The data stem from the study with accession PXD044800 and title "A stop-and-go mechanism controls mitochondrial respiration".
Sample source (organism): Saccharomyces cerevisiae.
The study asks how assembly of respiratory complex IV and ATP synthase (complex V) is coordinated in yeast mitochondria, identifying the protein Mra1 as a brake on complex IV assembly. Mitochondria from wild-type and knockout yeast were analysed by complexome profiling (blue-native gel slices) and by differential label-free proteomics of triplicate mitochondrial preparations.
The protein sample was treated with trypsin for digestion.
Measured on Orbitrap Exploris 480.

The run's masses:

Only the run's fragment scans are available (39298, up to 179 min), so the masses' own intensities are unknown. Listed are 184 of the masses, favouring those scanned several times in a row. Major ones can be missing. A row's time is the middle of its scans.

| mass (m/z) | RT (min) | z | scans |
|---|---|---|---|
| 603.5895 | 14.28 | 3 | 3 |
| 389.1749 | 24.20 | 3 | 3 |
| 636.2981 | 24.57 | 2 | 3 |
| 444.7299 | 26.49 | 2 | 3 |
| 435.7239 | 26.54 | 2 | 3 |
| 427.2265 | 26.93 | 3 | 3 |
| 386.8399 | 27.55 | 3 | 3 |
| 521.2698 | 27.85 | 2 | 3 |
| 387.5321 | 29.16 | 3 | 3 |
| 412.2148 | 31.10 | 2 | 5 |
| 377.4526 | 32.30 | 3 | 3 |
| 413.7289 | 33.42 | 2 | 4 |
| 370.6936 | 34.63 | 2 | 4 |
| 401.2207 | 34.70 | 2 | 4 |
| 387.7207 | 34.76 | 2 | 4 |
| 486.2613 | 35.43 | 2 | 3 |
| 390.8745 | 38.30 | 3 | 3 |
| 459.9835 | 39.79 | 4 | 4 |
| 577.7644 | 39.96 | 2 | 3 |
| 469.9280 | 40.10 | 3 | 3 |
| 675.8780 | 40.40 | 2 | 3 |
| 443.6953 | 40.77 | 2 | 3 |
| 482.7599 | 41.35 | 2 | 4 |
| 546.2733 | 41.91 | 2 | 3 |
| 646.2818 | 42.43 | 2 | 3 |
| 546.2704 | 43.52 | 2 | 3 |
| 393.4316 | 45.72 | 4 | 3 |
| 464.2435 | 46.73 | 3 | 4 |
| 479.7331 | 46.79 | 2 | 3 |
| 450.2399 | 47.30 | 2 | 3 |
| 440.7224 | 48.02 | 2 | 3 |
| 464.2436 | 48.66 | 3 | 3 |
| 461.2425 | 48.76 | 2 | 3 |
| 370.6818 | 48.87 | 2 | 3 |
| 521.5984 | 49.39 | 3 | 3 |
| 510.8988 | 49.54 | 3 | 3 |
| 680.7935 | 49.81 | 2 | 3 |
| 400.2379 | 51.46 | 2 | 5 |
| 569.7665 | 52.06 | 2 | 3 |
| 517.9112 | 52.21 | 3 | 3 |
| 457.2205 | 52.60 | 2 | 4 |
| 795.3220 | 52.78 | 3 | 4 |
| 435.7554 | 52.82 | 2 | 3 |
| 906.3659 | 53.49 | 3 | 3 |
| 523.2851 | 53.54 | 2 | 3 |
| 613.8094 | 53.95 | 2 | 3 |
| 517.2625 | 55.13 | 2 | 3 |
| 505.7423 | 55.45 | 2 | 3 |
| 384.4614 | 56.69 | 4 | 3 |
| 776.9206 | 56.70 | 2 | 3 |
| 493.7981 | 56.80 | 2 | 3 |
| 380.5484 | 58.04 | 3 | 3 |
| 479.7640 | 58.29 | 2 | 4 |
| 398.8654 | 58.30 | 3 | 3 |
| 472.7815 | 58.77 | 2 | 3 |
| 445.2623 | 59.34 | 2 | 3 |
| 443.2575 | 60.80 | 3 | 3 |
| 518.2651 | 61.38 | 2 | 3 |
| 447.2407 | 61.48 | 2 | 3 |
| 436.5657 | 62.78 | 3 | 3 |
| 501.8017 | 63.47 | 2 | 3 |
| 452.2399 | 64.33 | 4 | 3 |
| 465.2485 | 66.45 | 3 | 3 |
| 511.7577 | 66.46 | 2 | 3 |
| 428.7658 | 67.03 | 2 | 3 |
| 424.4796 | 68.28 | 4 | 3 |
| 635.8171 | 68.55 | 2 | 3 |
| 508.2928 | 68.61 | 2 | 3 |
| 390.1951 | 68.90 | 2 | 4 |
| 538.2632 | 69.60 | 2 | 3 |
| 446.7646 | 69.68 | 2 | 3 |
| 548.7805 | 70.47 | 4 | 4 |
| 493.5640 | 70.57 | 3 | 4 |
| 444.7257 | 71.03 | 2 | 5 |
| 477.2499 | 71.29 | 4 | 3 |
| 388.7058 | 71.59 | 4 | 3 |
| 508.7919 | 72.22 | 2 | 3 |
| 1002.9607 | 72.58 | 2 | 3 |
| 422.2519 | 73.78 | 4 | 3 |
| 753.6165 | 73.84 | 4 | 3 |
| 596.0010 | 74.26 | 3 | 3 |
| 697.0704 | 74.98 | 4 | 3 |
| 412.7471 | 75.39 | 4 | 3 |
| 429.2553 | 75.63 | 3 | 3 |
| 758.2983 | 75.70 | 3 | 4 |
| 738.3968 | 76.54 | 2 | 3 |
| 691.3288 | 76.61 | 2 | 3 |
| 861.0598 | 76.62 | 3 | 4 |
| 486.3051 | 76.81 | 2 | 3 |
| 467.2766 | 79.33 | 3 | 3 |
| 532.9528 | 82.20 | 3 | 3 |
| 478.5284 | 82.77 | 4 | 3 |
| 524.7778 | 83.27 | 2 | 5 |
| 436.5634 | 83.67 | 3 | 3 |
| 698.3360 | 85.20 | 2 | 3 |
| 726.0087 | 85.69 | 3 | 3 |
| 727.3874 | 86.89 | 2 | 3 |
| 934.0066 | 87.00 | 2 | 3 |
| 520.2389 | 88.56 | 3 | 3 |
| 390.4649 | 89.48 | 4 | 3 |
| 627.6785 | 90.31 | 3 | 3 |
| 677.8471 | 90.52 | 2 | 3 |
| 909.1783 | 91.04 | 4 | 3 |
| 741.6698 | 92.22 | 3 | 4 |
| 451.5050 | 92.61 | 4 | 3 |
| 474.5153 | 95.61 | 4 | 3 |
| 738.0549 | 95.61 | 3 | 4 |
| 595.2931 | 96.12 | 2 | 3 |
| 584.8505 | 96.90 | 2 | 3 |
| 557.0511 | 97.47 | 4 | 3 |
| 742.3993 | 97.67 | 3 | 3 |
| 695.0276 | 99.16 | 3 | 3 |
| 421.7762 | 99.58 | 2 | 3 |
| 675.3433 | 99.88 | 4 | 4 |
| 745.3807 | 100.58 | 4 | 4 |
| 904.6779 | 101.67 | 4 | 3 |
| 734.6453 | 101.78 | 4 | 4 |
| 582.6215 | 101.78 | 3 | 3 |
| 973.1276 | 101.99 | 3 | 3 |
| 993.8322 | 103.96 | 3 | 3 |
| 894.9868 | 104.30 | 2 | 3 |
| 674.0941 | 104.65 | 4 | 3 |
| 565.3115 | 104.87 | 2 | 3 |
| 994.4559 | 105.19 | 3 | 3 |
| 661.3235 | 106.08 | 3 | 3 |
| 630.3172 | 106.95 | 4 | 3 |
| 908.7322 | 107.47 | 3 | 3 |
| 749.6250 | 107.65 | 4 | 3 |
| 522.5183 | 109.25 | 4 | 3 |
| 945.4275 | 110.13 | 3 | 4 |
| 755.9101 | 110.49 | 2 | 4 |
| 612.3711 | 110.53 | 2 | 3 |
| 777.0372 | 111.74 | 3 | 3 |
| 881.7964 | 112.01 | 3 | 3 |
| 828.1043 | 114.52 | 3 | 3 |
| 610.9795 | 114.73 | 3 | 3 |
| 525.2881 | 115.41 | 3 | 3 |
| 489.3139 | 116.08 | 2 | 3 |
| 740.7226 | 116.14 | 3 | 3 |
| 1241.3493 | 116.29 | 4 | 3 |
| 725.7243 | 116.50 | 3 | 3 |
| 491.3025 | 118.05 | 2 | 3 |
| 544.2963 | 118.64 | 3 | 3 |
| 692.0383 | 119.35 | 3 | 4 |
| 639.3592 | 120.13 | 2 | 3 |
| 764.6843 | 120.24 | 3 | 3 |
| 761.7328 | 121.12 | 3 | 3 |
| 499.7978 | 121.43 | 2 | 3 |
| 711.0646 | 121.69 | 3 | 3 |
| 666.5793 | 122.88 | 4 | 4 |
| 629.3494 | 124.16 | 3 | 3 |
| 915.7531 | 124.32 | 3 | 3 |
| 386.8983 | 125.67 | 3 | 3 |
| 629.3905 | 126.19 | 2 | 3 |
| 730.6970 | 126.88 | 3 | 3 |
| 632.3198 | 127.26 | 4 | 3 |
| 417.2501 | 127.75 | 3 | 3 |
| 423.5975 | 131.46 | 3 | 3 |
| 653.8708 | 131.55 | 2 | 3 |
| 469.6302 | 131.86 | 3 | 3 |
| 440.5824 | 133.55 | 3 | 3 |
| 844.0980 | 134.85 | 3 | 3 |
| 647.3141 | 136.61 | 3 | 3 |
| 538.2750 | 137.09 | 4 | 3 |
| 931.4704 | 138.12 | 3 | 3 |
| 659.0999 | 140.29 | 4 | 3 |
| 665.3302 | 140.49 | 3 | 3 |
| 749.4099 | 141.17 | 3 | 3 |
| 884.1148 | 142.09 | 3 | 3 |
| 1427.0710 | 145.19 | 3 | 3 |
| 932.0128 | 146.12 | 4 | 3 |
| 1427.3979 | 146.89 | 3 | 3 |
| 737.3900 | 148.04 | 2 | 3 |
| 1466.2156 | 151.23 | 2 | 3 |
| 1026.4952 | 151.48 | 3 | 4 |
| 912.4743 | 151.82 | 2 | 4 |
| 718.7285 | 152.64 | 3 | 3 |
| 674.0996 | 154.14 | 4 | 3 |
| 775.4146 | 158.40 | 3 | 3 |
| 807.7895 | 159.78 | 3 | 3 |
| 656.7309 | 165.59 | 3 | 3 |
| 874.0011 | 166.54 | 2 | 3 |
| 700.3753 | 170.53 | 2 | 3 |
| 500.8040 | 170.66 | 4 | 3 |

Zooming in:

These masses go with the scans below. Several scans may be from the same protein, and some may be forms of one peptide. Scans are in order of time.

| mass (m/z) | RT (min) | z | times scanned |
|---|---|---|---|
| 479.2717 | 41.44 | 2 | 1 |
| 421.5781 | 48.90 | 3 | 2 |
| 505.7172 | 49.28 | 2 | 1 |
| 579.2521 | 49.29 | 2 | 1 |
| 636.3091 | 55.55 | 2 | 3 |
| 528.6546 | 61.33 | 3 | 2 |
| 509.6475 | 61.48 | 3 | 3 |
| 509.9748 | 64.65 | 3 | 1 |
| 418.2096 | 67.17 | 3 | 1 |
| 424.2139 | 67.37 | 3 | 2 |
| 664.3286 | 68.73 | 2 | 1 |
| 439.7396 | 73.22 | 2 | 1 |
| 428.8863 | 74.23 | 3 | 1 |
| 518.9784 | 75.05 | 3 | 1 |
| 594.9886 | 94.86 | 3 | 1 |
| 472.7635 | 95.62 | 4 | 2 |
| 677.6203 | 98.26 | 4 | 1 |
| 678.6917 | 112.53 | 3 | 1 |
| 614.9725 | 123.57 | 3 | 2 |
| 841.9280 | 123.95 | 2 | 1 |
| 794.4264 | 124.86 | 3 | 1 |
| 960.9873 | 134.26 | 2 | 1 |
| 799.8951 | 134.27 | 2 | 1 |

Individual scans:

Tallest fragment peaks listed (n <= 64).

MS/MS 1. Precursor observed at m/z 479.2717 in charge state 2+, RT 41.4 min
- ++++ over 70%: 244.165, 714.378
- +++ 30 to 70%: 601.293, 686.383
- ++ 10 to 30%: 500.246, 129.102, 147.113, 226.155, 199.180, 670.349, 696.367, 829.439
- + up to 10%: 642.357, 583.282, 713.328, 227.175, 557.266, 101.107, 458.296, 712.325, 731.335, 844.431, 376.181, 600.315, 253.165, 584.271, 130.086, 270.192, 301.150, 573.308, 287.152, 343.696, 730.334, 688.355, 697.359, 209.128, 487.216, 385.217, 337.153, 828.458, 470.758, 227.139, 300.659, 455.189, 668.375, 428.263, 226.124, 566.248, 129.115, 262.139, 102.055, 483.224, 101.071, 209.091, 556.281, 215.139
Possible sequences:
1. LRDDTLPK (confidence 0.99)
Ions assigned: 101.107 = imm(K) | 129.102 = y1-H2O | 129.115 = imm(R) | 130.086 = y1-NH3 | 147.113 = y1 | 215.139 = int. TL | 226.155 = y2-H2O | 227.139 = y2-NH3 | 244.165 = y2 | 253.165 = b2-NH3 | 270.192 = b2 | 301.150 = b5^2 | 385.217 = b3 | 458.296 = y4 | 470.758 = precursor-NH3^2 | 483.224 = b4-NH3 | 500.246 = b4 | 583.282 = b5-H2O | 584.271 = b5-NH3 | 601.293 = b5 | 686.383 = a6 | 688.355 = y6 | 696.367 = b6-H2O | 714.378 = b6

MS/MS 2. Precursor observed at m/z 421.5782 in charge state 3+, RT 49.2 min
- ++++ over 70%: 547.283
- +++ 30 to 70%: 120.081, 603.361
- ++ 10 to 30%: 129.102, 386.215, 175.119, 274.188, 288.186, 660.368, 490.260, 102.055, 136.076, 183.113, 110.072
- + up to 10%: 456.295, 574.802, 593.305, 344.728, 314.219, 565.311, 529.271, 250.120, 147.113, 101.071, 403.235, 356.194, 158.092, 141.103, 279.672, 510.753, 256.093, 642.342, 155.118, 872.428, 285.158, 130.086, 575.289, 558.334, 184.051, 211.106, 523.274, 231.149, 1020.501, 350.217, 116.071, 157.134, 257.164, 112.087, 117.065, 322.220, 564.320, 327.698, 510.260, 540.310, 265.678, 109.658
Possible sequences:
1. KK(+57.02)AAFLGSEVR (confidence 0.70)
2. another sequence or form (confidence 0.30)
Ions assigned: 102.055 = imm(E) | 112.087 = imm(R-NH3) | 120.081 = imm(F) | 158.092 = y1-NH3 | 175.119 = y1 | 257.164 = y2-NH3 | 274.188 = y2 | 314.219 = b2 | 350.217 = b6-NH3^2 | 403.235 = y3 | 456.295 = b4 | 490.260 = y4 | 529.271 = y5-H2O | 547.283 = y5 | 603.361 = b5 | 660.368 = y6

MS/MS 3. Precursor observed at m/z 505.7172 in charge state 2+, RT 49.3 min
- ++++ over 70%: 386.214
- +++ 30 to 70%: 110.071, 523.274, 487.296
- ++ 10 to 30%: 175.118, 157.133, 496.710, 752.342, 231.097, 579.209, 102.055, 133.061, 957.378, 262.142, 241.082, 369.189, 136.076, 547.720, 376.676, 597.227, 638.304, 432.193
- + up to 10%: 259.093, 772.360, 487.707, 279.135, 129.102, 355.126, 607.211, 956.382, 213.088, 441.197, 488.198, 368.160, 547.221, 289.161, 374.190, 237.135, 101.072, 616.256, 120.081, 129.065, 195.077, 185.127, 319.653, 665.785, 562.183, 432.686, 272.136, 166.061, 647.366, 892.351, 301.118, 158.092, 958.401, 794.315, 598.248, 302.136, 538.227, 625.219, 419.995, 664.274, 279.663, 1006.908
Possible sequences:
1. EENDHPNR (confidence 0.99)
Ions assigned: 102.055 = a1 | 110.071 = imm(H) | 158.092 = y1-NH3 | 175.118 = y1 | 231.097 = a2 | 241.082 = b2-H2O | 259.093 = b2 | 262.142 = y4^2 | 272.136 = y2-NH3 | 289.161 = y2 | 319.653 = y5^2 | 355.126 = b3-H2O | 368.160 = y6-NH3^2 | 369.189 = y3-NH3 | 376.676 = y6^2 | 386.214 = y3 | 432.193 = y7-H2O^2 | 432.686 = y7-NH3^2 | 441.197 = y7^2 | 496.710 = precursor-H2O^2 | 523.274 = y4 | 597.227 = a5 | 607.211 = b5-H2O | 625.219 = b5 | 638.304 = y5 | 752.342 = y6

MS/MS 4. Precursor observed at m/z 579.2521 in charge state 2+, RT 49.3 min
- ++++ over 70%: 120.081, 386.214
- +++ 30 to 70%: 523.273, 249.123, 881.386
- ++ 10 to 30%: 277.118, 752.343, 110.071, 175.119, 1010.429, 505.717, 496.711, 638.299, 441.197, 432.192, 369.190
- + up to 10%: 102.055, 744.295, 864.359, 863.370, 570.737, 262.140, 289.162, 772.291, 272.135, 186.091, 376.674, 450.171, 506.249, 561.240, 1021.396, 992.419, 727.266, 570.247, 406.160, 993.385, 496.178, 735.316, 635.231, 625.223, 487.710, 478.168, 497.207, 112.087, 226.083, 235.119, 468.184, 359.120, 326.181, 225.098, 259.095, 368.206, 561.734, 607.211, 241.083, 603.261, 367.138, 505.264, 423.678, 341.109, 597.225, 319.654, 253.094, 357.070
Compared with scan 3, the neutral mass is about 147.07 Da heavier. Recurring here: scan 3's y3, y4, y4^2, y5, y5^2, y6, y6^2 and y7^2. Shifted by that mass: that scan's b2 to 406.160 (b3 here), b5 to 772.291 (b6 here).
Possible sequences:
1. FEENDHPNR (confidence 0.99)
Ions assigned: 102.055 = imm(E) | 110.071 = imm(H) | 112.087 = imm(R-NH3) | 120.081 = imm(F) | 175.119 = y1 | 225.098 = int. DH-CO | 235.119 = int. HP | 241.083 = int. EE-H2O | 249.123 = a2 | 253.094 = int. DH | 259.095 = int. EE | 262.140 = y4^2 | 272.135 = y2-NH3 | 277.118 = b2 | 289.162 = y2 | 319.654 = y5^2 | 341.109 = int. END-H2O | 359.120 = int. END | 367.138 = int. NDH | 368.206 = y3-H2O | 369.190 = y3-NH3 | 376.674 = y6^2 | 386.214 = y3 | 406.160 = b3 | 432.192 = y7-H2O^2 | 441.197 = y7^2 | 496.178 = int. ENDH | 496.711 = y8-H2O^2 | 497.207 = y8-NH3^2 | 505.264 = y4-H2O | 505.717 = y8^2 | 506.249 = y4-NH3 | 523.273 = y4 | 570.247 = precursor-H2O^2 | 570.737 = precursor-NH3^2 | 635.231 = b5 | 638.299 = y5 | 735.316 = y6-NH3 | 744.295 = a6 | 752.343 = y6 | 772.291 = b6 | 863.370 = y7-H2O | 864.359 = y7-NH3 | 881.386 = y7 | 992.419 = y8-H2O | 1010.429 = y8

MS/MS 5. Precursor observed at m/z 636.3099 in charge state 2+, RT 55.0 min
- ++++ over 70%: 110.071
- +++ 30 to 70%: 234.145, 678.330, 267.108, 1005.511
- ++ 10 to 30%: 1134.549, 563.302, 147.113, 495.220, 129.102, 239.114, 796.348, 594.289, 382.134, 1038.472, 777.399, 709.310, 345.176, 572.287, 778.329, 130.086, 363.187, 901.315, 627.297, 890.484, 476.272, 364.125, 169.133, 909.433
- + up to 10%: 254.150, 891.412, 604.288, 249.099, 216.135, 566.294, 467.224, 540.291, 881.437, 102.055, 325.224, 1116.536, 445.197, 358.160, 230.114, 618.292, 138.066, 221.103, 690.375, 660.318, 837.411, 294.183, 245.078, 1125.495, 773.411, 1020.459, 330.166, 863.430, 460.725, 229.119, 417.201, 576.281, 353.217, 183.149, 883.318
Possible sequences:
1. HEDLVN(+0.98)SIESK (confidence 0.99)
Ions assigned: 102.055 = imm(E) | 110.071 = imm(H) | 129.102 = y1-H2O | 130.086 = y1-NH3 | 147.113 = y1 | 216.135 = y2-H2O | 229.119 = int. DL | 234.145 = y2 | 239.114 = a2 | 245.078 = int. ED | 249.099 = b2-H2O | 267.108 = b2 | 330.166 = int. SIE | 345.176 = y3-H2O | 358.160 = int. EDL | 363.187 = y3 | 364.125 = b3-H2O | 382.134 = b3 | 417.201 = int. SIES | 467.224 = a4 | 476.272 = y4 | 495.220 = b4 | 563.302 = y5 | 566.294 = a5 | 576.281 = b5-H2O | 594.289 = b5 | 660.318 = y6-H2O | 678.330 = y6 | 709.310 = b6 | 777.399 = y7 | 778.329 = b7-H2O | 796.348 = b7 | 881.437 = a8 | 890.484 = y8 | 891.412 = b8-H2O | 909.433 = b8 | 1005.511 = y9 | 1020.459 = b9-H2O | 1038.472 = b9 | 1116.536 = y10-H2O | 1125.495 = b10 | 1134.549 = y10

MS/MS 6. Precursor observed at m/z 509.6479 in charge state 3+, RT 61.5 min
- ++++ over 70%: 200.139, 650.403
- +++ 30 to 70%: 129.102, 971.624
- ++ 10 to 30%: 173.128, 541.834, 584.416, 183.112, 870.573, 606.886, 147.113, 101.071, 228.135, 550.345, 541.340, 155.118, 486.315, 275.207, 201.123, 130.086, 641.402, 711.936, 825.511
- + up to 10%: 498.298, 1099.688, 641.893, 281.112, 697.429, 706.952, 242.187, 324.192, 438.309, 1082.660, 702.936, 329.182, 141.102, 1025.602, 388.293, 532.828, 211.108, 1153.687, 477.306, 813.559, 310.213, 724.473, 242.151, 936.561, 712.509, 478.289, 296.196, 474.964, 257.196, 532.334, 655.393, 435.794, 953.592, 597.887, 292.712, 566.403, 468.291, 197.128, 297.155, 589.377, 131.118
Possible sequences:
1. NLSLQTGTKPVLKK (confidence 0.99)
Ions assigned: 101.071 = imm(Q) | 129.102 = y1-H2O | 130.086 = y1-NH3 | 147.113 = y1 | 173.128 = int. LS-CO | 183.112 = int. LS-H2O | 197.128 = int. PV | 200.139 = a2 | 201.123 = int. LS | 211.108 = b2-NH3 | 228.135 = b2 | 242.151 = int. LQ | 242.187 = int. LK | 257.196 = y2-H2O | 275.207 = y2 | 292.712 = y5^2 | 297.155 = b3-H2O | 310.213 = int. PVL | 329.182 = int. SLQ | 388.293 = y3 | 435.794 = y8^2 | 438.309 = int. KPVL | 477.306 = y9-H2O^2 | 486.315 = y9^2 | 541.340 = y10-H2O^2 | 541.834 = y10-NH3^2 | 550.345 = y10^2 | 584.416 = y5 | 597.887 = y11-H2O^2 | 606.886 = y11^2 | 641.402 = y12-H2O^2 | 641.893 = y12-NH3^2 | 650.403 = y12^2 | 706.952 = y13^2 | 712.509 = y6 | 813.559 = y7 | 870.573 = y8 | 971.624 = y9 | 1082.660 = y10-NH3 | 1099.688 = y10

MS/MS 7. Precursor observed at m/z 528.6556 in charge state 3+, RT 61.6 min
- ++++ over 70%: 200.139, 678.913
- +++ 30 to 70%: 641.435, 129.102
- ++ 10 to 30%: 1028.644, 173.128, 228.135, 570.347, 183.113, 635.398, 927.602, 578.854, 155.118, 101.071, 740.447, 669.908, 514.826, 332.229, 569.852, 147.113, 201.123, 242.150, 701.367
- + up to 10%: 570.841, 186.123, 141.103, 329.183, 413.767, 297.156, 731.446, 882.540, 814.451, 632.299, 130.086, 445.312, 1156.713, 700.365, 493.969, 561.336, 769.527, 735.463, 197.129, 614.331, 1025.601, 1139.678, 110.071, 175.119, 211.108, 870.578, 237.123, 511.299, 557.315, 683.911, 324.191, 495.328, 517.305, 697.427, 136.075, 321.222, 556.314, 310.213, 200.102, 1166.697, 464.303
Against scan 6, the neutral mass is about 57.02 Da heavier. The peaks in common include scan 6's b2 and y1. Shifted by that mass, divided by the ion's charge: scan 6's y2 to 332.229, y3 to 445.312, y5 to 641.435, y5^2 to 321.222, y6 to 769.527.
Possible sequences:
1. NLSLQTGTKPVLK(+57.02)K (confidence 0.90)
Ions assigned: 101.071 = imm(Q) | 129.102 = y1-H2O | 130.086 = y1-NH3 | 147.113 = y1 | 173.128 = int. LS-CO | 183.113 = int. LS-H2O | 197.129 = int. PV | 200.139 = a2 | 201.123 = int. LS | 211.108 = b2-NH3 | 228.135 = b2 | 242.150 = int. LQ | 297.156 = b3-H2O | 310.213 = int. PVL | 321.222 = y5^2 | 329.183 = int. SLQ | 332.229 = y2 | 445.312 = y3 | 464.303 = y8^2 | 495.328 = int. PVLK(+57.02) | 514.826 = y9^2 | 556.314 = b5 | 569.852 = y10-H2O^2 | 570.347 = y10-NH3^2 | 578.854 = y10^2 | 635.398 = y11^2 | 641.435 = y5 | 669.908 = y12-H2O^2 | 678.913 = y12^2 | 735.463 = y13^2 | 769.527 = y6 | 870.578 = y7 | 927.602 = y8 | 1028.644 = y9 | 1139.678 = y10-NH3 | 1156.713 = y10

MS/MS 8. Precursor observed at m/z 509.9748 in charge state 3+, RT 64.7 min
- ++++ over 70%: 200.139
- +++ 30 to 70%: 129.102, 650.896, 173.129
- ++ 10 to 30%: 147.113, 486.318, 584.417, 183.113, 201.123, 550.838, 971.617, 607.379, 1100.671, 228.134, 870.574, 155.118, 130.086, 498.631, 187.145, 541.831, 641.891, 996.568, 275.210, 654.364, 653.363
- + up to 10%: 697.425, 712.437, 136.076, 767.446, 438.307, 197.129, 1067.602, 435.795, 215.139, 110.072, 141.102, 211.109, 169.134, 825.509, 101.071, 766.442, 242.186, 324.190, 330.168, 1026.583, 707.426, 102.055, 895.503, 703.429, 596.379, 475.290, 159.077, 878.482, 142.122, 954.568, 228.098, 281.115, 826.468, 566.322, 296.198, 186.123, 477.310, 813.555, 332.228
Against scan 6, the neutral mass is about 0.98 Da heavier. Shared peaks include scan 6's y1, y2, y5, y7, y8, y8^2, y9 and y9^2. Moved by the same mass, divided by the ion's charge: that scan's y10 to 1100.671, y10^2 to 550.838, y11^2 to 607.379, y12^2 to 650.896, y13^2 to 707.426.
Possible sequences:
1. NLSLQ(+0.98)TGTKPVLKK (confidence 0.99)
Ions assigned: 129.102 = y1-H2O | 130.086 = y1-NH3 | 147.113 = y1 | 159.077 = int. TG | 169.134 = int. PV-CO | 173.129 = int. LS-CO | 183.113 = int. LS-H2O | 197.129 = int. PV | 200.139 = a2 | 201.123 = int. LS | 211.109 = b2-NH3 | 228.134 = b2 | 242.186 = int. LK | 275.210 = y2 | 330.168 = int. SLQ(+0.98) | 435.795 = y8^2 | 438.307 = int. KPVL | 477.310 = y9-H2O^2 | 486.318 = y9^2 | 541.831 = y10-H2O^2 | 550.838 = y10^2 | 584.417 = y5 | 607.379 = y11^2 | 641.891 = y12-H2O^2 | 650.896 = y12^2 | 707.426 = y13^2 | 813.555 = y7 | 870.574 = y8 | 971.617 = y9 | 1100.671 = y10

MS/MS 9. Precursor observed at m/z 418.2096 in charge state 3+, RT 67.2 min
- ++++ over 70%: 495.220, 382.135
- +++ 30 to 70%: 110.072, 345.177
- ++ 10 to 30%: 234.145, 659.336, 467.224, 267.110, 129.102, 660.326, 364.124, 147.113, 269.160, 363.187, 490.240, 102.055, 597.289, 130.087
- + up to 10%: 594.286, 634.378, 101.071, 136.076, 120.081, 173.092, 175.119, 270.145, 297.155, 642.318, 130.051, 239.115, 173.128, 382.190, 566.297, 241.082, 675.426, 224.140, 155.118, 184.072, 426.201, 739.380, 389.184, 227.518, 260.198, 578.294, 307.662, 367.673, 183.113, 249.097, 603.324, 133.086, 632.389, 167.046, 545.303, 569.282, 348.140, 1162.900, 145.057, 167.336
Relative to scan 5, this peptide measures about 19.00 Da lighter. Recurring here: that scan's b2, b3, b4, b5, y1, y2 and y3. Shifted by that mass: scan 5's y6 to 659.336.
Possible sequences:
1. HEDLVNS(-18.01)IESK (confidence 0.85)
2. another sequence or form (confidence 0.15)
Ions assigned: 102.055 = imm(E) | 110.072 = imm(H) | 129.102 = y1-H2O | 130.087 = y1-NH3 | 147.113 = y1 | 155.118 = int. S(-18.01)I-CO | 173.092 = y3-H2O^2 | 183.113 = int. S(-18.01)I | 184.072 = int. NS(-18.01) | 234.145 = y2 | 239.115 = a2 | 249.097 = b2-H2O | 267.110 = b2 | 297.155 = int. NS(-18.01)I | 345.177 = y3-H2O | 363.187 = y3 | 364.124 = b3-H2O | 382.135 = b3 | 389.184 = b7^2 | 426.201 = int. NS(-18.01)IE | 467.224 = a4 | 495.220 = b4 | 566.297 = a5 | 594.286 = b5 | 642.318 = y6-NH3 | 659.336 = y6

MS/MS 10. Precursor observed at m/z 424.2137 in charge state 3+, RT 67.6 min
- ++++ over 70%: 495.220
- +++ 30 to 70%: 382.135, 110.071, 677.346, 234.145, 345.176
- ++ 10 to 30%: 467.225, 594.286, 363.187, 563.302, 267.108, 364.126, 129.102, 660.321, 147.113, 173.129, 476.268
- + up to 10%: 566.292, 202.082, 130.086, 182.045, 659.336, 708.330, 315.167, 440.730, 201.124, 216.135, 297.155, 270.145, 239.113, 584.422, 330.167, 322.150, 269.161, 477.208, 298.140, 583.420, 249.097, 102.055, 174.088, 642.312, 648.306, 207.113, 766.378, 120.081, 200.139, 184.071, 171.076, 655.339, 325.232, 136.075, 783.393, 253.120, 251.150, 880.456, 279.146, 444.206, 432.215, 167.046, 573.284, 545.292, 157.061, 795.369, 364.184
Relative to scan 5, the neutral mass is about 0.99 Da lighter. Recurring here: scan 5's b3, b4, b5, y1, y2, y3, y4 and y5. Moved by the same mass: that scan's b6 to 708.330, b7 to 795.369, y6 to 677.346.
Possible sequences:
1. HEDLVNSIESK (confidence 0.99)
Ions assigned: 102.055 = imm(E) | 110.071 = imm(H) | 129.102 = y1-H2O | 130.086 = y1-NH3 | 147.113 = y1 | 173.129 = int. SI-CO | 174.088 = int. NS-CO | 184.071 = int. NS-H2O | 201.124 = int. SI | 202.082 = int. NS | 216.135 = y2-H2O | 234.145 = y2 | 239.113 = a2 | 249.097 = b2-H2O | 267.108 = b2 | 297.155 = int. NSI-H2O | 315.167 = int. NSI | 330.167 = int. SIE | 345.176 = y3-H2O | 363.187 = y3 | 364.126 = b3-H2O | 382.135 = b3 | 444.206 = int. NSIE | 467.225 = a4 | 476.268 = y4 | 477.208 = b4-H2O | 495.220 = b4 | 545.292 = y5-H2O | 563.302 = y5 | 566.292 = a5 | 594.286 = b5 | 659.336 = y6-H2O | 660.321 = y6-NH3 | 677.346 = y6 | 708.330 = b6 | 795.369 = b7

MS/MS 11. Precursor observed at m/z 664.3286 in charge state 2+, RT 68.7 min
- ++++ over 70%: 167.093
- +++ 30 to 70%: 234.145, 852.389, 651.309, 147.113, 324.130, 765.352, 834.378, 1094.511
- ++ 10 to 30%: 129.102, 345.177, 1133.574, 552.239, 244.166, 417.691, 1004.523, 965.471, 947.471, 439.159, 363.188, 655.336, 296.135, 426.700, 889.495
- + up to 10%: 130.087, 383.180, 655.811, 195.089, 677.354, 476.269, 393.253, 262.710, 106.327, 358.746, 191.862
Against scan 10, this peptide measures about 57.02 Da heavier. Shared peaks include scan 10's y1, y2, y3, y4 and y6. Shifted by that mass: scan 10's b2 to 324.130, b3 to 439.159, b4 to 552.239, b5 to 651.309, b6 to 765.352.
Possible sequences:
1. H(+57.02)EDLVNSIESK (confidence 0.80)
2. (+57.02)-HEDLVNSIESK (confidence 0.05)
The site of the modification is ambiguous.
Ions assigned, taking the likeliest candidate: 129.102 = y1-H2O | 130.087 = y1-NH3 | 147.113 = y1 | 167.093 = a1 | 234.145 = y2 | 296.135 = a2 | 324.130 = b2 | 345.177 = y3-H2O | 363.188 = y3 | 383.180 = b6^2 | 417.691 = b7-H2O^2 | 426.700 = b7^2 | 439.159 = b3 | 476.269 = y4 | 552.239 = b4 | 651.309 = b5 | 655.336 = precursor-H2O^2 | 655.811 = precursor-NH3^2 | 677.354 = y6 | 765.352 = b6 | 834.378 = b7-H2O | 852.389 = b7 | 889.495 = y8 | 947.471 = b8-H2O | 965.471 = b8 | 1004.523 = y9 | 1094.511 = b9 | 1133.574 = y10

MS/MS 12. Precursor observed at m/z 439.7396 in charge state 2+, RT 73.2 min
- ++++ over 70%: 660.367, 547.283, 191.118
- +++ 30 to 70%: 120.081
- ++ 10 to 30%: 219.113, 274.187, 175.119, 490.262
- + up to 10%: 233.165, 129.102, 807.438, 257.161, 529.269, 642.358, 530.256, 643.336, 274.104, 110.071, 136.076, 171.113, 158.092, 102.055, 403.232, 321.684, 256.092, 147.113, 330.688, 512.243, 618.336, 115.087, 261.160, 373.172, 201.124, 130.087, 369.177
Possible sequences:
1. AFLGSEVR (confidence 0.99)
Ions assigned: 102.055 = imm(E) | 120.081 = imm(F) | 158.092 = y1-NH3 | 171.113 = int. LG | 175.119 = y1 | 191.118 = a2 | 219.113 = b2 | 233.165 = int. FL-CO | 256.092 = int. GSE-H2O | 257.161 = y2-NH3 | 261.160 = int. FL | 274.104 = int. GSE | 274.187 = y2 | 321.684 = y6-H2O^2 | 330.688 = y6^2 | 373.172 = int. GSEV | 403.232 = y3 | 490.262 = y4 | 529.269 = y5-H2O | 530.256 = y5-NH3 | 547.283 = y5 | 642.358 = y6-H2O | 643.336 = y6-NH3 | 660.367 = y6 | 807.438 = y7

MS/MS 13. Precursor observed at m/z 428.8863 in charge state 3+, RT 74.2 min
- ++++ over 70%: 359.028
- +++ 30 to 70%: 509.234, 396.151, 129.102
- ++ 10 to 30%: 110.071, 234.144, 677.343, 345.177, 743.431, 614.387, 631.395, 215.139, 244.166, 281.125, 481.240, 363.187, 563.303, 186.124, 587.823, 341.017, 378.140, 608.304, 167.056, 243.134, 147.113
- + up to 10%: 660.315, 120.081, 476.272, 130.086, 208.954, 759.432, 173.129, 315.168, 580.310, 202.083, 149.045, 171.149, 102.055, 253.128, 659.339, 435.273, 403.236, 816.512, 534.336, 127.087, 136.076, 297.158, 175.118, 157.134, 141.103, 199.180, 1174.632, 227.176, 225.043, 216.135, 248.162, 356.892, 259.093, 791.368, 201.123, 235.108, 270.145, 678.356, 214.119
Against scan 10, the neutral mass is about 14.02 Da heavier. The peaks in common include scan 10's y1, y2, y3, y4, y5 and y6. Moved by the same mass: scan 10's b2 to 281.125, b3 to 396.151, b4 to 509.234, b5 to 608.304.
Possible sequences:
1. HE(+14.02)DLVNSIESK (confidence 0.90)
Ions assigned: 102.055 = imm(E) | 110.071 = imm(H) | 129.102 = y1-H2O | 130.086 = y1-NH3 | 147.113 = y1 | 173.129 = int. SI-CO | 186.124 = int. VN-CO | 201.123 = int. SI | 202.083 = int. NS | 214.119 = int. VN | 215.139 = int. IE-CO | 216.135 = y2-H2O | 234.144 = y2 | 243.134 = int. IE | 253.128 = a2 | 259.093 = int. E(+14.02)D | 281.125 = b2 | 297.158 = int. NSI-H2O | 315.168 = int. NSI | 345.177 = y3-H2O | 363.187 = y3 | 378.140 = b3-H2O | 396.151 = b3 | 476.272 = y4 | 481.240 = a4 | 509.234 = b4 | 563.303 = y5 | 580.310 = a5 | 608.304 = b5 | 659.339 = y6-H2O | 660.315 = y6-NH3 | 677.343 = y6 | 791.368 = b7-H2O

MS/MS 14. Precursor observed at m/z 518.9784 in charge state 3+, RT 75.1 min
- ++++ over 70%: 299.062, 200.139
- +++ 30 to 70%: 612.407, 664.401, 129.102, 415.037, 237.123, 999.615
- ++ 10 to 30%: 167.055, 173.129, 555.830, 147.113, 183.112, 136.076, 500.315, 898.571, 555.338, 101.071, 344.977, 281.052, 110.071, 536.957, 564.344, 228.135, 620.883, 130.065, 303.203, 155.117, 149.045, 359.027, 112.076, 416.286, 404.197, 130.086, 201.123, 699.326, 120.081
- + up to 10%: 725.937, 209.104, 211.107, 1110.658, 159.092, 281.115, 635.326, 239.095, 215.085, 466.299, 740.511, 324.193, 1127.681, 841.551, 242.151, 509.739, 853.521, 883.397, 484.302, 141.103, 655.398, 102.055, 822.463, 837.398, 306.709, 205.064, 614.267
Relative to scan 6, the neutral mass is about 27.99 Da heavier. Recurring here: scan 6's b2 and y1. Moved by the same mass, divided by the ion's charge: scan 6's y2 to 303.203, y3 to 416.286, y5 to 612.407, y5^2 to 306.709, y6 to 740.511.
Possible sequences:
1. NLSLQTGTKPVLK(+27.99)K (confidence 0.90)
Ions assigned: 101.071 = imm(Q) | 129.102 = y1-H2O | 130.086 = y1-NH3 | 147.113 = y1 | 173.129 = int. LS-CO | 183.112 = int. LS-H2O | 200.139 = a2 | 201.123 = int. LS | 211.107 = b2-NH3 | 228.135 = b2 | 242.151 = int. LQ | 303.203 = y2 | 306.709 = y5^2 | 416.286 = y3 | 466.299 = int. PVLK(+27.99) | 500.315 = y9^2 | 555.338 = y10-H2O^2 | 555.830 = y10-NH3^2 | 564.344 = y10^2 | 612.407 = y5 | 620.883 = y11^2 | 655.398 = y12-H2O^2 | 664.401 = y12^2 | 740.511 = y6 | 841.551 = y7 | 898.571 = y8 | 999.615 = y9 | 1110.658 = y10-NH3 | 1127.681 = y10

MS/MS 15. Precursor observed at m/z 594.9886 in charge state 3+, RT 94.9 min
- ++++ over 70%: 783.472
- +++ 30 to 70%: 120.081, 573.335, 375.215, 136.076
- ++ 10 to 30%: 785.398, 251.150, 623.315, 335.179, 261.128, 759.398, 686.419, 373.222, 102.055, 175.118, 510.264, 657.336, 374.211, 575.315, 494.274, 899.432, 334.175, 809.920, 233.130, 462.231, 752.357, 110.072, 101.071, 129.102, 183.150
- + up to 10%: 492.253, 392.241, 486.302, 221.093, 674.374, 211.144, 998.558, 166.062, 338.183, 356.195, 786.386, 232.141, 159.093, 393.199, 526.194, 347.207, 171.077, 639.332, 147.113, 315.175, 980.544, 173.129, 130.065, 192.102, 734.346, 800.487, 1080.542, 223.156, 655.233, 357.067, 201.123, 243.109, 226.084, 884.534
Possible sequences:
1. LHSTAFQNTPLSLPTR (confidence 0.99)
Ions assigned: 101.071 = imm(Q) | 110.072 = imm(H) | 120.081 = imm(F) | 173.129 = int. LS-CO | 175.118 = y1 | 183.150 = int. PL-CO | 201.123 = int. LS | 211.144 = int. PL | 223.156 = a2 | 243.109 = int. QN | 251.150 = b2 | 338.183 = b3 | 356.195 = y3-NH3 | 373.222 = y3 | 392.241 = y7^2 | 393.199 = b7^2 | 486.302 = y4 | 492.253 = b5-H2O | 510.264 = b5 | 573.335 = y5 | 639.332 = b6-H2O | 657.336 = b6 | 686.419 = y6 | 783.472 = y7 | 785.398 = b7 | 884.534 = y8 | 899.432 = b8 | 980.544 = y9-H2O | 998.558 = y9

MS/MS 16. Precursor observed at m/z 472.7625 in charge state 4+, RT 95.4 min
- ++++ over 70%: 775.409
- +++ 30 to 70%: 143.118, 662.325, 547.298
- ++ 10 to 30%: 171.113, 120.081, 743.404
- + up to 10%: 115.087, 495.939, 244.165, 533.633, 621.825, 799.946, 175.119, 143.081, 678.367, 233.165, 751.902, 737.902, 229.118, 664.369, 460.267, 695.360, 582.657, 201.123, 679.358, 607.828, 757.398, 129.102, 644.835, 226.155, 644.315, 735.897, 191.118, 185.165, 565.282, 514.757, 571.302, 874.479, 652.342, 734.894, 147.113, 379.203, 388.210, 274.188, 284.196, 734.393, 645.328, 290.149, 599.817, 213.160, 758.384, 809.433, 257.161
Possible sequences:
1. AAFLGSEVRLRDDTLPK (confidence 0.90)
Ions assigned: 115.087 = a2 | 120.081 = imm(F) | 129.102 = y1-H2O | 143.081 = b2 | 143.118 = int. LG-CO | 147.113 = y1 | 171.113 = int. LG | 201.123 = int. EV-CO | 226.155 = y2-H2O | 229.118 = int. EV | 244.165 = y2 | 290.149 = b3 | 495.939 = y13^3 | 533.633 = y14^3 | 582.657 = y15^3 | 734.393 = y13-H2O^2 | 734.894 = y13-NH3^2 | 743.404 = y13^2 | 799.946 = y14^2

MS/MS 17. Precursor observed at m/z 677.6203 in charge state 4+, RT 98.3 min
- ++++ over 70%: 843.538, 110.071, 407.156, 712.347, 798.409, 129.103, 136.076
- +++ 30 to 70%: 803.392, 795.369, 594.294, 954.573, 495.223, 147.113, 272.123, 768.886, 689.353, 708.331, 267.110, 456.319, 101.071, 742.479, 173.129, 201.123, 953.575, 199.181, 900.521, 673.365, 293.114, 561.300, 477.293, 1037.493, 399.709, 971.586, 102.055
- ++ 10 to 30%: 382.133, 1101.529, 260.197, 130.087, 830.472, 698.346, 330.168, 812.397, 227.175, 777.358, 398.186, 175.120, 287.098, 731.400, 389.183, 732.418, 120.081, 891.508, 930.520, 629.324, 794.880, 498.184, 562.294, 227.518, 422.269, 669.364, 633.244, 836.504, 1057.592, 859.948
Relative to scan 10, this peptide measures about 1436.83 Da heavier. Recurring here: that scan's b2, b3, b4, b5, b6, b7 and y1.
Possible sequences:
1. HEDLVNSIESK(+57.02)NLSLQTGTKPVLK (confidence 0.70)
2. another sequence or form (confidence 0.30)
Ions assigned: 101.071 = imm(Q) | 102.055 = imm(E) | 110.071 = imm(H) | 129.103 = y1-H2O | 130.087 = y1-NH3 | 147.113 = y1 | 173.129 = int. SI-CO | 201.123 = int. SI | 260.197 = y2 | 267.110 = b2 | 330.168 = int. SIE | 382.133 = b3 | 389.183 = b7-H2O^2 | 398.186 = b7^2 | 422.269 = y8^2 | 456.319 = y4 | 477.293 = y9-H2O^2 | 495.223 = b4 | 594.294 = b5 | 673.365 = precursor-NH3^4 | 708.331 = b6 | 712.347 = b12^2 | 742.479 = y7 | 768.886 = b13^2 | 777.358 = b7-H2O | 795.369 = b7 | 803.392 = b14-H2O^2 | 812.397 = b14^2 | 843.538 = y8 | 859.948 = b15-H2O^2 | 891.508 = y16-H2O^2 | 900.521 = y16^2 | 953.575 = y9-H2O | 954.573 = y9-NH3 | 971.586 = y9 | 1037.493 = b9 | 1057.592 = y19^2

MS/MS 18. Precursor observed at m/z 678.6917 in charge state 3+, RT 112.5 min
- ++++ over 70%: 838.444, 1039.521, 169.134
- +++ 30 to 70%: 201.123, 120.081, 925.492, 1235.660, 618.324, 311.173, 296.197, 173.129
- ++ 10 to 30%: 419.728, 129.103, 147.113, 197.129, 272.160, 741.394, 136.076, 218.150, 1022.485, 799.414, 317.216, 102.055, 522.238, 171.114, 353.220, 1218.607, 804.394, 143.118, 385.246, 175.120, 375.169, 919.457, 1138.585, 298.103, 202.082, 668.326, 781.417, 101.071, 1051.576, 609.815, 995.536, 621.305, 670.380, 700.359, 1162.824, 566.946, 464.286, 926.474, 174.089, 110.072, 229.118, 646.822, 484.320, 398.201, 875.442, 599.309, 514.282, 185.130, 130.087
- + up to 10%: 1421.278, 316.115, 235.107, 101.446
Possible sequences:
1. ISLAVEGEPVNSPNYFVAK (confidence 0.99)
Ions assigned: 102.055 = imm(E) | 120.081 = imm(F) | 129.103 = y1-H2O | 130.087 = y1-NH3 | 136.076 = imm(Y) | 143.118 = int. AV-CO | 147.113 = y1 | 169.134 = int. PV-CO | 171.114 = int. AV | 173.129 = a2 | 174.089 = int. NS-CO | 185.130 = int. LA | 197.129 = int. PV | 201.123 = b2 | 202.082 = int. NS | 218.150 = y2 | 229.118 = int. VE | 272.160 = int. SLA | 296.197 = b3-H2O | 298.103 = int. EGE-H2O | 311.173 = int. PVN | 316.115 = int. EGE | 317.216 = y3 | 375.169 = int. PNY | 385.246 = b4 | 398.201 = int. PVNS | 419.728 = y7^2 | 464.286 = y4 | 484.320 = b5 | 522.238 = int. PNYF | 609.815 = y11-NH3^2 | 618.324 = y11^2 | 621.305 = int. PNYFV | 670.380 = b7 | 741.394 = y6 | 781.417 = b8-H2O | 799.414 = b8 | 838.444 = y7 | 925.492 = y8 | 995.536 = b10 | 1022.485 = y9-NH3 | 1039.521 = y9 | 1138.585 = y10 | 1218.607 = y11-NH3 | 1235.660 = y11

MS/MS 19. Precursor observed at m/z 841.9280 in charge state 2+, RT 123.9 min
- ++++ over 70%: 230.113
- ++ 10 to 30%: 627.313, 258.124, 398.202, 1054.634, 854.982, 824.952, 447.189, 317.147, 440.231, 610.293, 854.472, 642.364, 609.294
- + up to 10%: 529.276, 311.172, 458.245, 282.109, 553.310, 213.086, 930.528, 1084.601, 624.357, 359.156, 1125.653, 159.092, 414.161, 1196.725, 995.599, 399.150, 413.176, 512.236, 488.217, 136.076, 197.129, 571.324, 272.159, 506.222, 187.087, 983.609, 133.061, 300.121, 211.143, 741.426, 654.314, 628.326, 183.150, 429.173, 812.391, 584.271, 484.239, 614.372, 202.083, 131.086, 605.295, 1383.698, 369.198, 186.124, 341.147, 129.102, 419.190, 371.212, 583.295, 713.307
Possible sequences:
1. AWISLAVEGEPVNSPN (confidence 0.90)
Ions assigned: 133.061 = y1 | 159.092 = imm(W) | 197.129 = int. PV | 202.083 = int. NS | 213.086 = y2-NH3 | 230.113 = y2 | 258.124 = b2 | 300.121 = y3-NH3 | 311.172 = int. PVN | 317.147 = y3 | 371.212 = b3 | 398.202 = int. PVNS | 413.176 = y4-H2O | 414.161 = y4-NH3 | 440.231 = b4-H2O | 458.245 = b4 | 553.310 = b5-H2O | 571.324 = b5 | 609.294 = y6-H2O | 610.293 = y6-NH3 | 614.372 = a6 | 624.357 = b6-H2O | 627.313 = y6 | 642.364 = b6 | 741.426 = b7

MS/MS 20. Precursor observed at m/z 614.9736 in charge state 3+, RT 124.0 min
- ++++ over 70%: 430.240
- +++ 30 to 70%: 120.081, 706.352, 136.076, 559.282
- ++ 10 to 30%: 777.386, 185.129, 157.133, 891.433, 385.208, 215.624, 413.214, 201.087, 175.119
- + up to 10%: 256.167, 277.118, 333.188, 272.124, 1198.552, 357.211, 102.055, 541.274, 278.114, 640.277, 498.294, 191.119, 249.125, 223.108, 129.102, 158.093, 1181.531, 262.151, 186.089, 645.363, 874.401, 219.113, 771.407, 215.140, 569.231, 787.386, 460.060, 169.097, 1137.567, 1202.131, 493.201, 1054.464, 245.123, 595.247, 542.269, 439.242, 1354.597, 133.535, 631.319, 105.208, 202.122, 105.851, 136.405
Possible sequences:
1. LAAQ(+0.98)IFGSYNAFEPASR (confidence 0.99)
Ions assigned: 102.055 = imm(E) | 120.081 = imm(F) | 136.076 = imm(Y) | 157.133 = a2 | 158.093 = y1-NH3 | 169.097 = int. PA | 175.119 = y1 | 185.129 = b2 | 186.089 = int. NA | 191.119 = int. AF-CO | 201.087 = int. AQ(+0.98) | 215.624 = y4^2 | 219.113 = int. AF | 245.123 = y2-NH3 | 249.125 = int. FE-CO | 256.167 = b3 | 262.151 = y2 | 272.124 = int. AAQ(+0.98) | 277.118 = int. FE | 278.114 = int. YN | 333.188 = y3 | 357.211 = a4 | 385.208 = b4 | 413.214 = y4-NH3 | 430.240 = y4 | 498.294 = b5 | 541.274 = y5-H2O | 559.282 = y5 | 645.363 = b6 | 706.352 = y6 | 771.407 = b8-H2O | 777.386 = y7 | 874.401 = y8-NH3 | 891.433 = y8 | 1137.567 = b11 | 1181.531 = y11-NH3 | 1198.552 = y11

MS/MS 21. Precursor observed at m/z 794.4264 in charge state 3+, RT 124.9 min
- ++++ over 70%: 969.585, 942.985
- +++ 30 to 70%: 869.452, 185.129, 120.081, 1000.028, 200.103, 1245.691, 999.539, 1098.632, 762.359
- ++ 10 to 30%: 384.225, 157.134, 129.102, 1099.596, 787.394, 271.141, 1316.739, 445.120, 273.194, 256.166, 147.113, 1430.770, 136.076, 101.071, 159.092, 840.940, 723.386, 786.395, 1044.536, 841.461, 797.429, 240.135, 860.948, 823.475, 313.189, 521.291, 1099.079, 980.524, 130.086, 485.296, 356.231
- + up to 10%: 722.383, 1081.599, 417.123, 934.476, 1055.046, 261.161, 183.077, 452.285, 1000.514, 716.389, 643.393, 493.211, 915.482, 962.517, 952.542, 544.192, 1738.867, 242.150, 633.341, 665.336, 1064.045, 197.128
Possible sequences:
1. LAAQIFGSYNAFEPASRLQGIK (confidence 0.99)
Ions assigned: 101.071 = imm(Q) | 120.081 = imm(F) | 129.102 = y1-H2O | 130.086 = y1-NH3 | 136.076 = imm(Y) | 147.113 = y1 | 157.134 = a2 | 185.129 = b2 | 200.103 = int. AQ | 242.150 = int. QI | 256.166 = b3 | 261.161 = int. IF | 271.141 = int. AAQ | 313.189 = int. AQI | 356.231 = a4 | 384.225 = b4 | 485.296 = y9^2 | 797.429 = y14^2 | 840.940 = y15^2 | 860.948 = y16-NH3^2 | 869.452 = y16^2 | 934.476 = b9-NH3 | 942.985 = y17^2 | 969.585 = y9 | 999.539 = y18^2 | 1055.046 = y19-NH3^2 | 1081.599 = y10-NH3 | 1098.632 = y10 | 1099.079 = y20^2 | 1245.691 = y11 | 1316.739 = y12 | 1430.770 = y13

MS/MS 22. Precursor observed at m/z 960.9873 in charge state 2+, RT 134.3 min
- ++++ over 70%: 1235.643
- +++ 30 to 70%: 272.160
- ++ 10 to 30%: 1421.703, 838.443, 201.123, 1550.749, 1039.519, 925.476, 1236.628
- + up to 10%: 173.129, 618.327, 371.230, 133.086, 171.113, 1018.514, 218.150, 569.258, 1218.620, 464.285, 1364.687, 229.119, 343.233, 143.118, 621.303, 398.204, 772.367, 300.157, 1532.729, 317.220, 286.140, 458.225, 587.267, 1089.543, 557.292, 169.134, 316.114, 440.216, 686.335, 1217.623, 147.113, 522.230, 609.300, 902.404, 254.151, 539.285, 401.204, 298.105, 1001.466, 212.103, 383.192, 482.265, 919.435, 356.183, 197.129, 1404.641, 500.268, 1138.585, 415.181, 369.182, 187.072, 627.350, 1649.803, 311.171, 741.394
Compared with scan 18, the neutral mass is about 113.09 Da lighter. Shared peaks include that scan's y4, y6, y7, y8, y9, y10, y11 and y11^2. Moved by the same mass: that scan's b4 to 272.160 (b3 here), b5 to 371.230 (b4 here), b7 to 557.292 (b6 here), b8 to 686.335 (b7 here).
Possible sequences:
1. SLAVEGEPVNSPNYFVAK (confidence 0.99)
Ions assigned: 143.118 = int. AV-CO | 147.113 = y1 | 169.134 = int. PV-CO | 171.113 = int. AV | 173.129 = a2 | 187.072 = int. EG | 197.129 = int. PV | 201.123 = b2 | 212.103 = int. PN | 218.150 = y2 | 229.119 = int. VE | 254.151 = b3-H2O | 272.160 = b3 | 286.140 = int. VEG | 298.105 = int. EGE-H2O | 300.157 = int. AVE | 311.171 = int. PVN | 316.114 = int. EGE | 317.220 = y3 | 343.233 = a4 | 371.230 = b4 | 383.192 = int. GEPV | 398.204 = int. PVNS | 415.181 = int. VEGE | 440.216 = int. EPVN | 464.285 = y4 | 482.265 = b5-H2O | 500.268 = b5 | 539.285 = b6-H2O | 557.292 = b6 | 609.300 = int. PVNSPN | 618.327 = y11^2 | 621.303 = int. PNYFV | 627.350 = y5 | 686.335 = b7 | 741.394 = y6 | 838.443 = y7 | 925.476 = y8 | 1039.519 = y9 | 1138.585 = y10 | 1217.623 = y11-H2O | 1218.620 = y11-NH3 | 1235.643 = y11 | 1364.687 = y12 | 1421.703 = y13 | 1532.729 = y14-H2O | 1550.749 = y14 | 1649.803 = y15

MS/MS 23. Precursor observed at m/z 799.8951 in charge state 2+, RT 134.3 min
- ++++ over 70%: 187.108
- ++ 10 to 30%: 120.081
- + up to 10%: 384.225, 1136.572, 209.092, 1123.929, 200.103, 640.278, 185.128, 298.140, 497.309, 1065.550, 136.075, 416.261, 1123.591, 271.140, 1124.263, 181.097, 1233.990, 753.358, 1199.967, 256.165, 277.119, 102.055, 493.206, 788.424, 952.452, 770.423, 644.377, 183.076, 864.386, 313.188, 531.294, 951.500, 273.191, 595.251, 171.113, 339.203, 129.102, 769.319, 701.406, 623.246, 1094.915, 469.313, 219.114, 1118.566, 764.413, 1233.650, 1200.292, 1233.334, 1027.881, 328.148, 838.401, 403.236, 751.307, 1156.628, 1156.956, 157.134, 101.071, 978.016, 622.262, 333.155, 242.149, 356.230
Relative to scan 21, the neutral mass is about 782.48 Da lighter. Shared peaks include scan 21's b2, b3 and b4. Shifted by that mass: scan 21's y9 to 187.108 (y2 here).
Possible sequences:
1. LAAQIFGSYNAFEPA (confidence 0.99)
Ions assigned: 101.071 = imm(Q) | 102.055 = imm(E) | 120.081 = imm(F) | 136.075 = imm(Y) | 157.134 = a2 | 185.128 = b2 | 187.108 = y2 | 200.103 = int. AQ | 219.114 = int. AF | 242.149 = int. QI | 256.165 = b3 | 271.140 = int. AAQ | 277.119 = int. FE | 298.140 = y3-H2O | 313.188 = int. AQI | 333.155 = int. NAF | 356.230 = a4 | 384.225 = b4 | 469.313 = a5 | 497.309 = b5 | 644.377 = b6 | 701.406 = b7 | 770.423 = b8-H2O | 788.424 = b8 | 951.500 = b9 | 1065.550 = b10 | 1118.566 = b11-H2O | 1136.572 = b11

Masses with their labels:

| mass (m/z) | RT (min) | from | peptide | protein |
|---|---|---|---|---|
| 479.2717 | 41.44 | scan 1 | LRDDTLPK | COR1 |
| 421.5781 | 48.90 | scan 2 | KK(+57.02)AAFLGSEVR (uncertain) | COR1, if the peptide is right |
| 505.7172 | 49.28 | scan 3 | EENDHPNR | COR1 |
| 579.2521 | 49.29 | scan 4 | FEENDHPNR | COR1 |
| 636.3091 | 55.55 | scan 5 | HEDLVN(+0.98)SIESK | COR1 |
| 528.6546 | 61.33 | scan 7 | NLSLQTGTKPVLK(+57.02)K | COR1 |
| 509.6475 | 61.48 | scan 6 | NLSLQTGTKPVLKK | COR1 |
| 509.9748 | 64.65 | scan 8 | NLSLQ(+0.98)TGTKPVLKK | COR1 |
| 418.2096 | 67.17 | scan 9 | HEDLVNS(-18.01)IESK | COR1 |
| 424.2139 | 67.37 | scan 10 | HEDLVNSIESK | COR1 |
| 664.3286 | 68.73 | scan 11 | H(+57.02)EDLVNSIESK (site uncertain) | COR1 |
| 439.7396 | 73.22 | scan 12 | AFLGSEVR | COR1 |
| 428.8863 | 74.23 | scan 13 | HE(+14.02)DLVNSIESK | COR1 |
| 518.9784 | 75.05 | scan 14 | NLSLQTGTKPVLK(+27.99)K | COR1 |
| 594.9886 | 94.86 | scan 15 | LHSTAFQNTPLSLPTR | COR1 |
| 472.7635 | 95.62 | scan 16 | AAFLGSEVRLRDDTLPK | COR1 |
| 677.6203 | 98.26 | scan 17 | HEDLVNSIESK(+57.02)NLSLQTGTKPVLK (uncertain) | COR1, if the peptide is right |
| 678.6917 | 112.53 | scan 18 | ISLAVEGEPVNSPNYFVAK | COR1 |
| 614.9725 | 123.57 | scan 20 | LAAQ(+0.98)IFGSYNAFEPASR | COR1 |
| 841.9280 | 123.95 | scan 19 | AWISLAVEGEPVNSPN | COR1 |
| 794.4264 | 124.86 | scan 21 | LAAQIFGSYNAFEPASRLQGIK | COR1 |
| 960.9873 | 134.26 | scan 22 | SLAVEGEPVNSPNYFVAK | COR1 |
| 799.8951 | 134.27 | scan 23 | LAAQIFGSYNAFEPA | COR1 |

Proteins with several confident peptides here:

- Scans 1, 3, 4, 5, 6, 7, 8, 9, 10, 11, 12, 13, 14, 15, 16, 18, 19, 20, 21, 22 and 23: 14 peptides of Cytochrome b-c1 complex subunit 1, mitochondrial (COR1, P07256). These scans cover residues 151-159, 164-179, 216-240 and 242-301 of its 457 residues. Scans 2 and 17 may belong here too.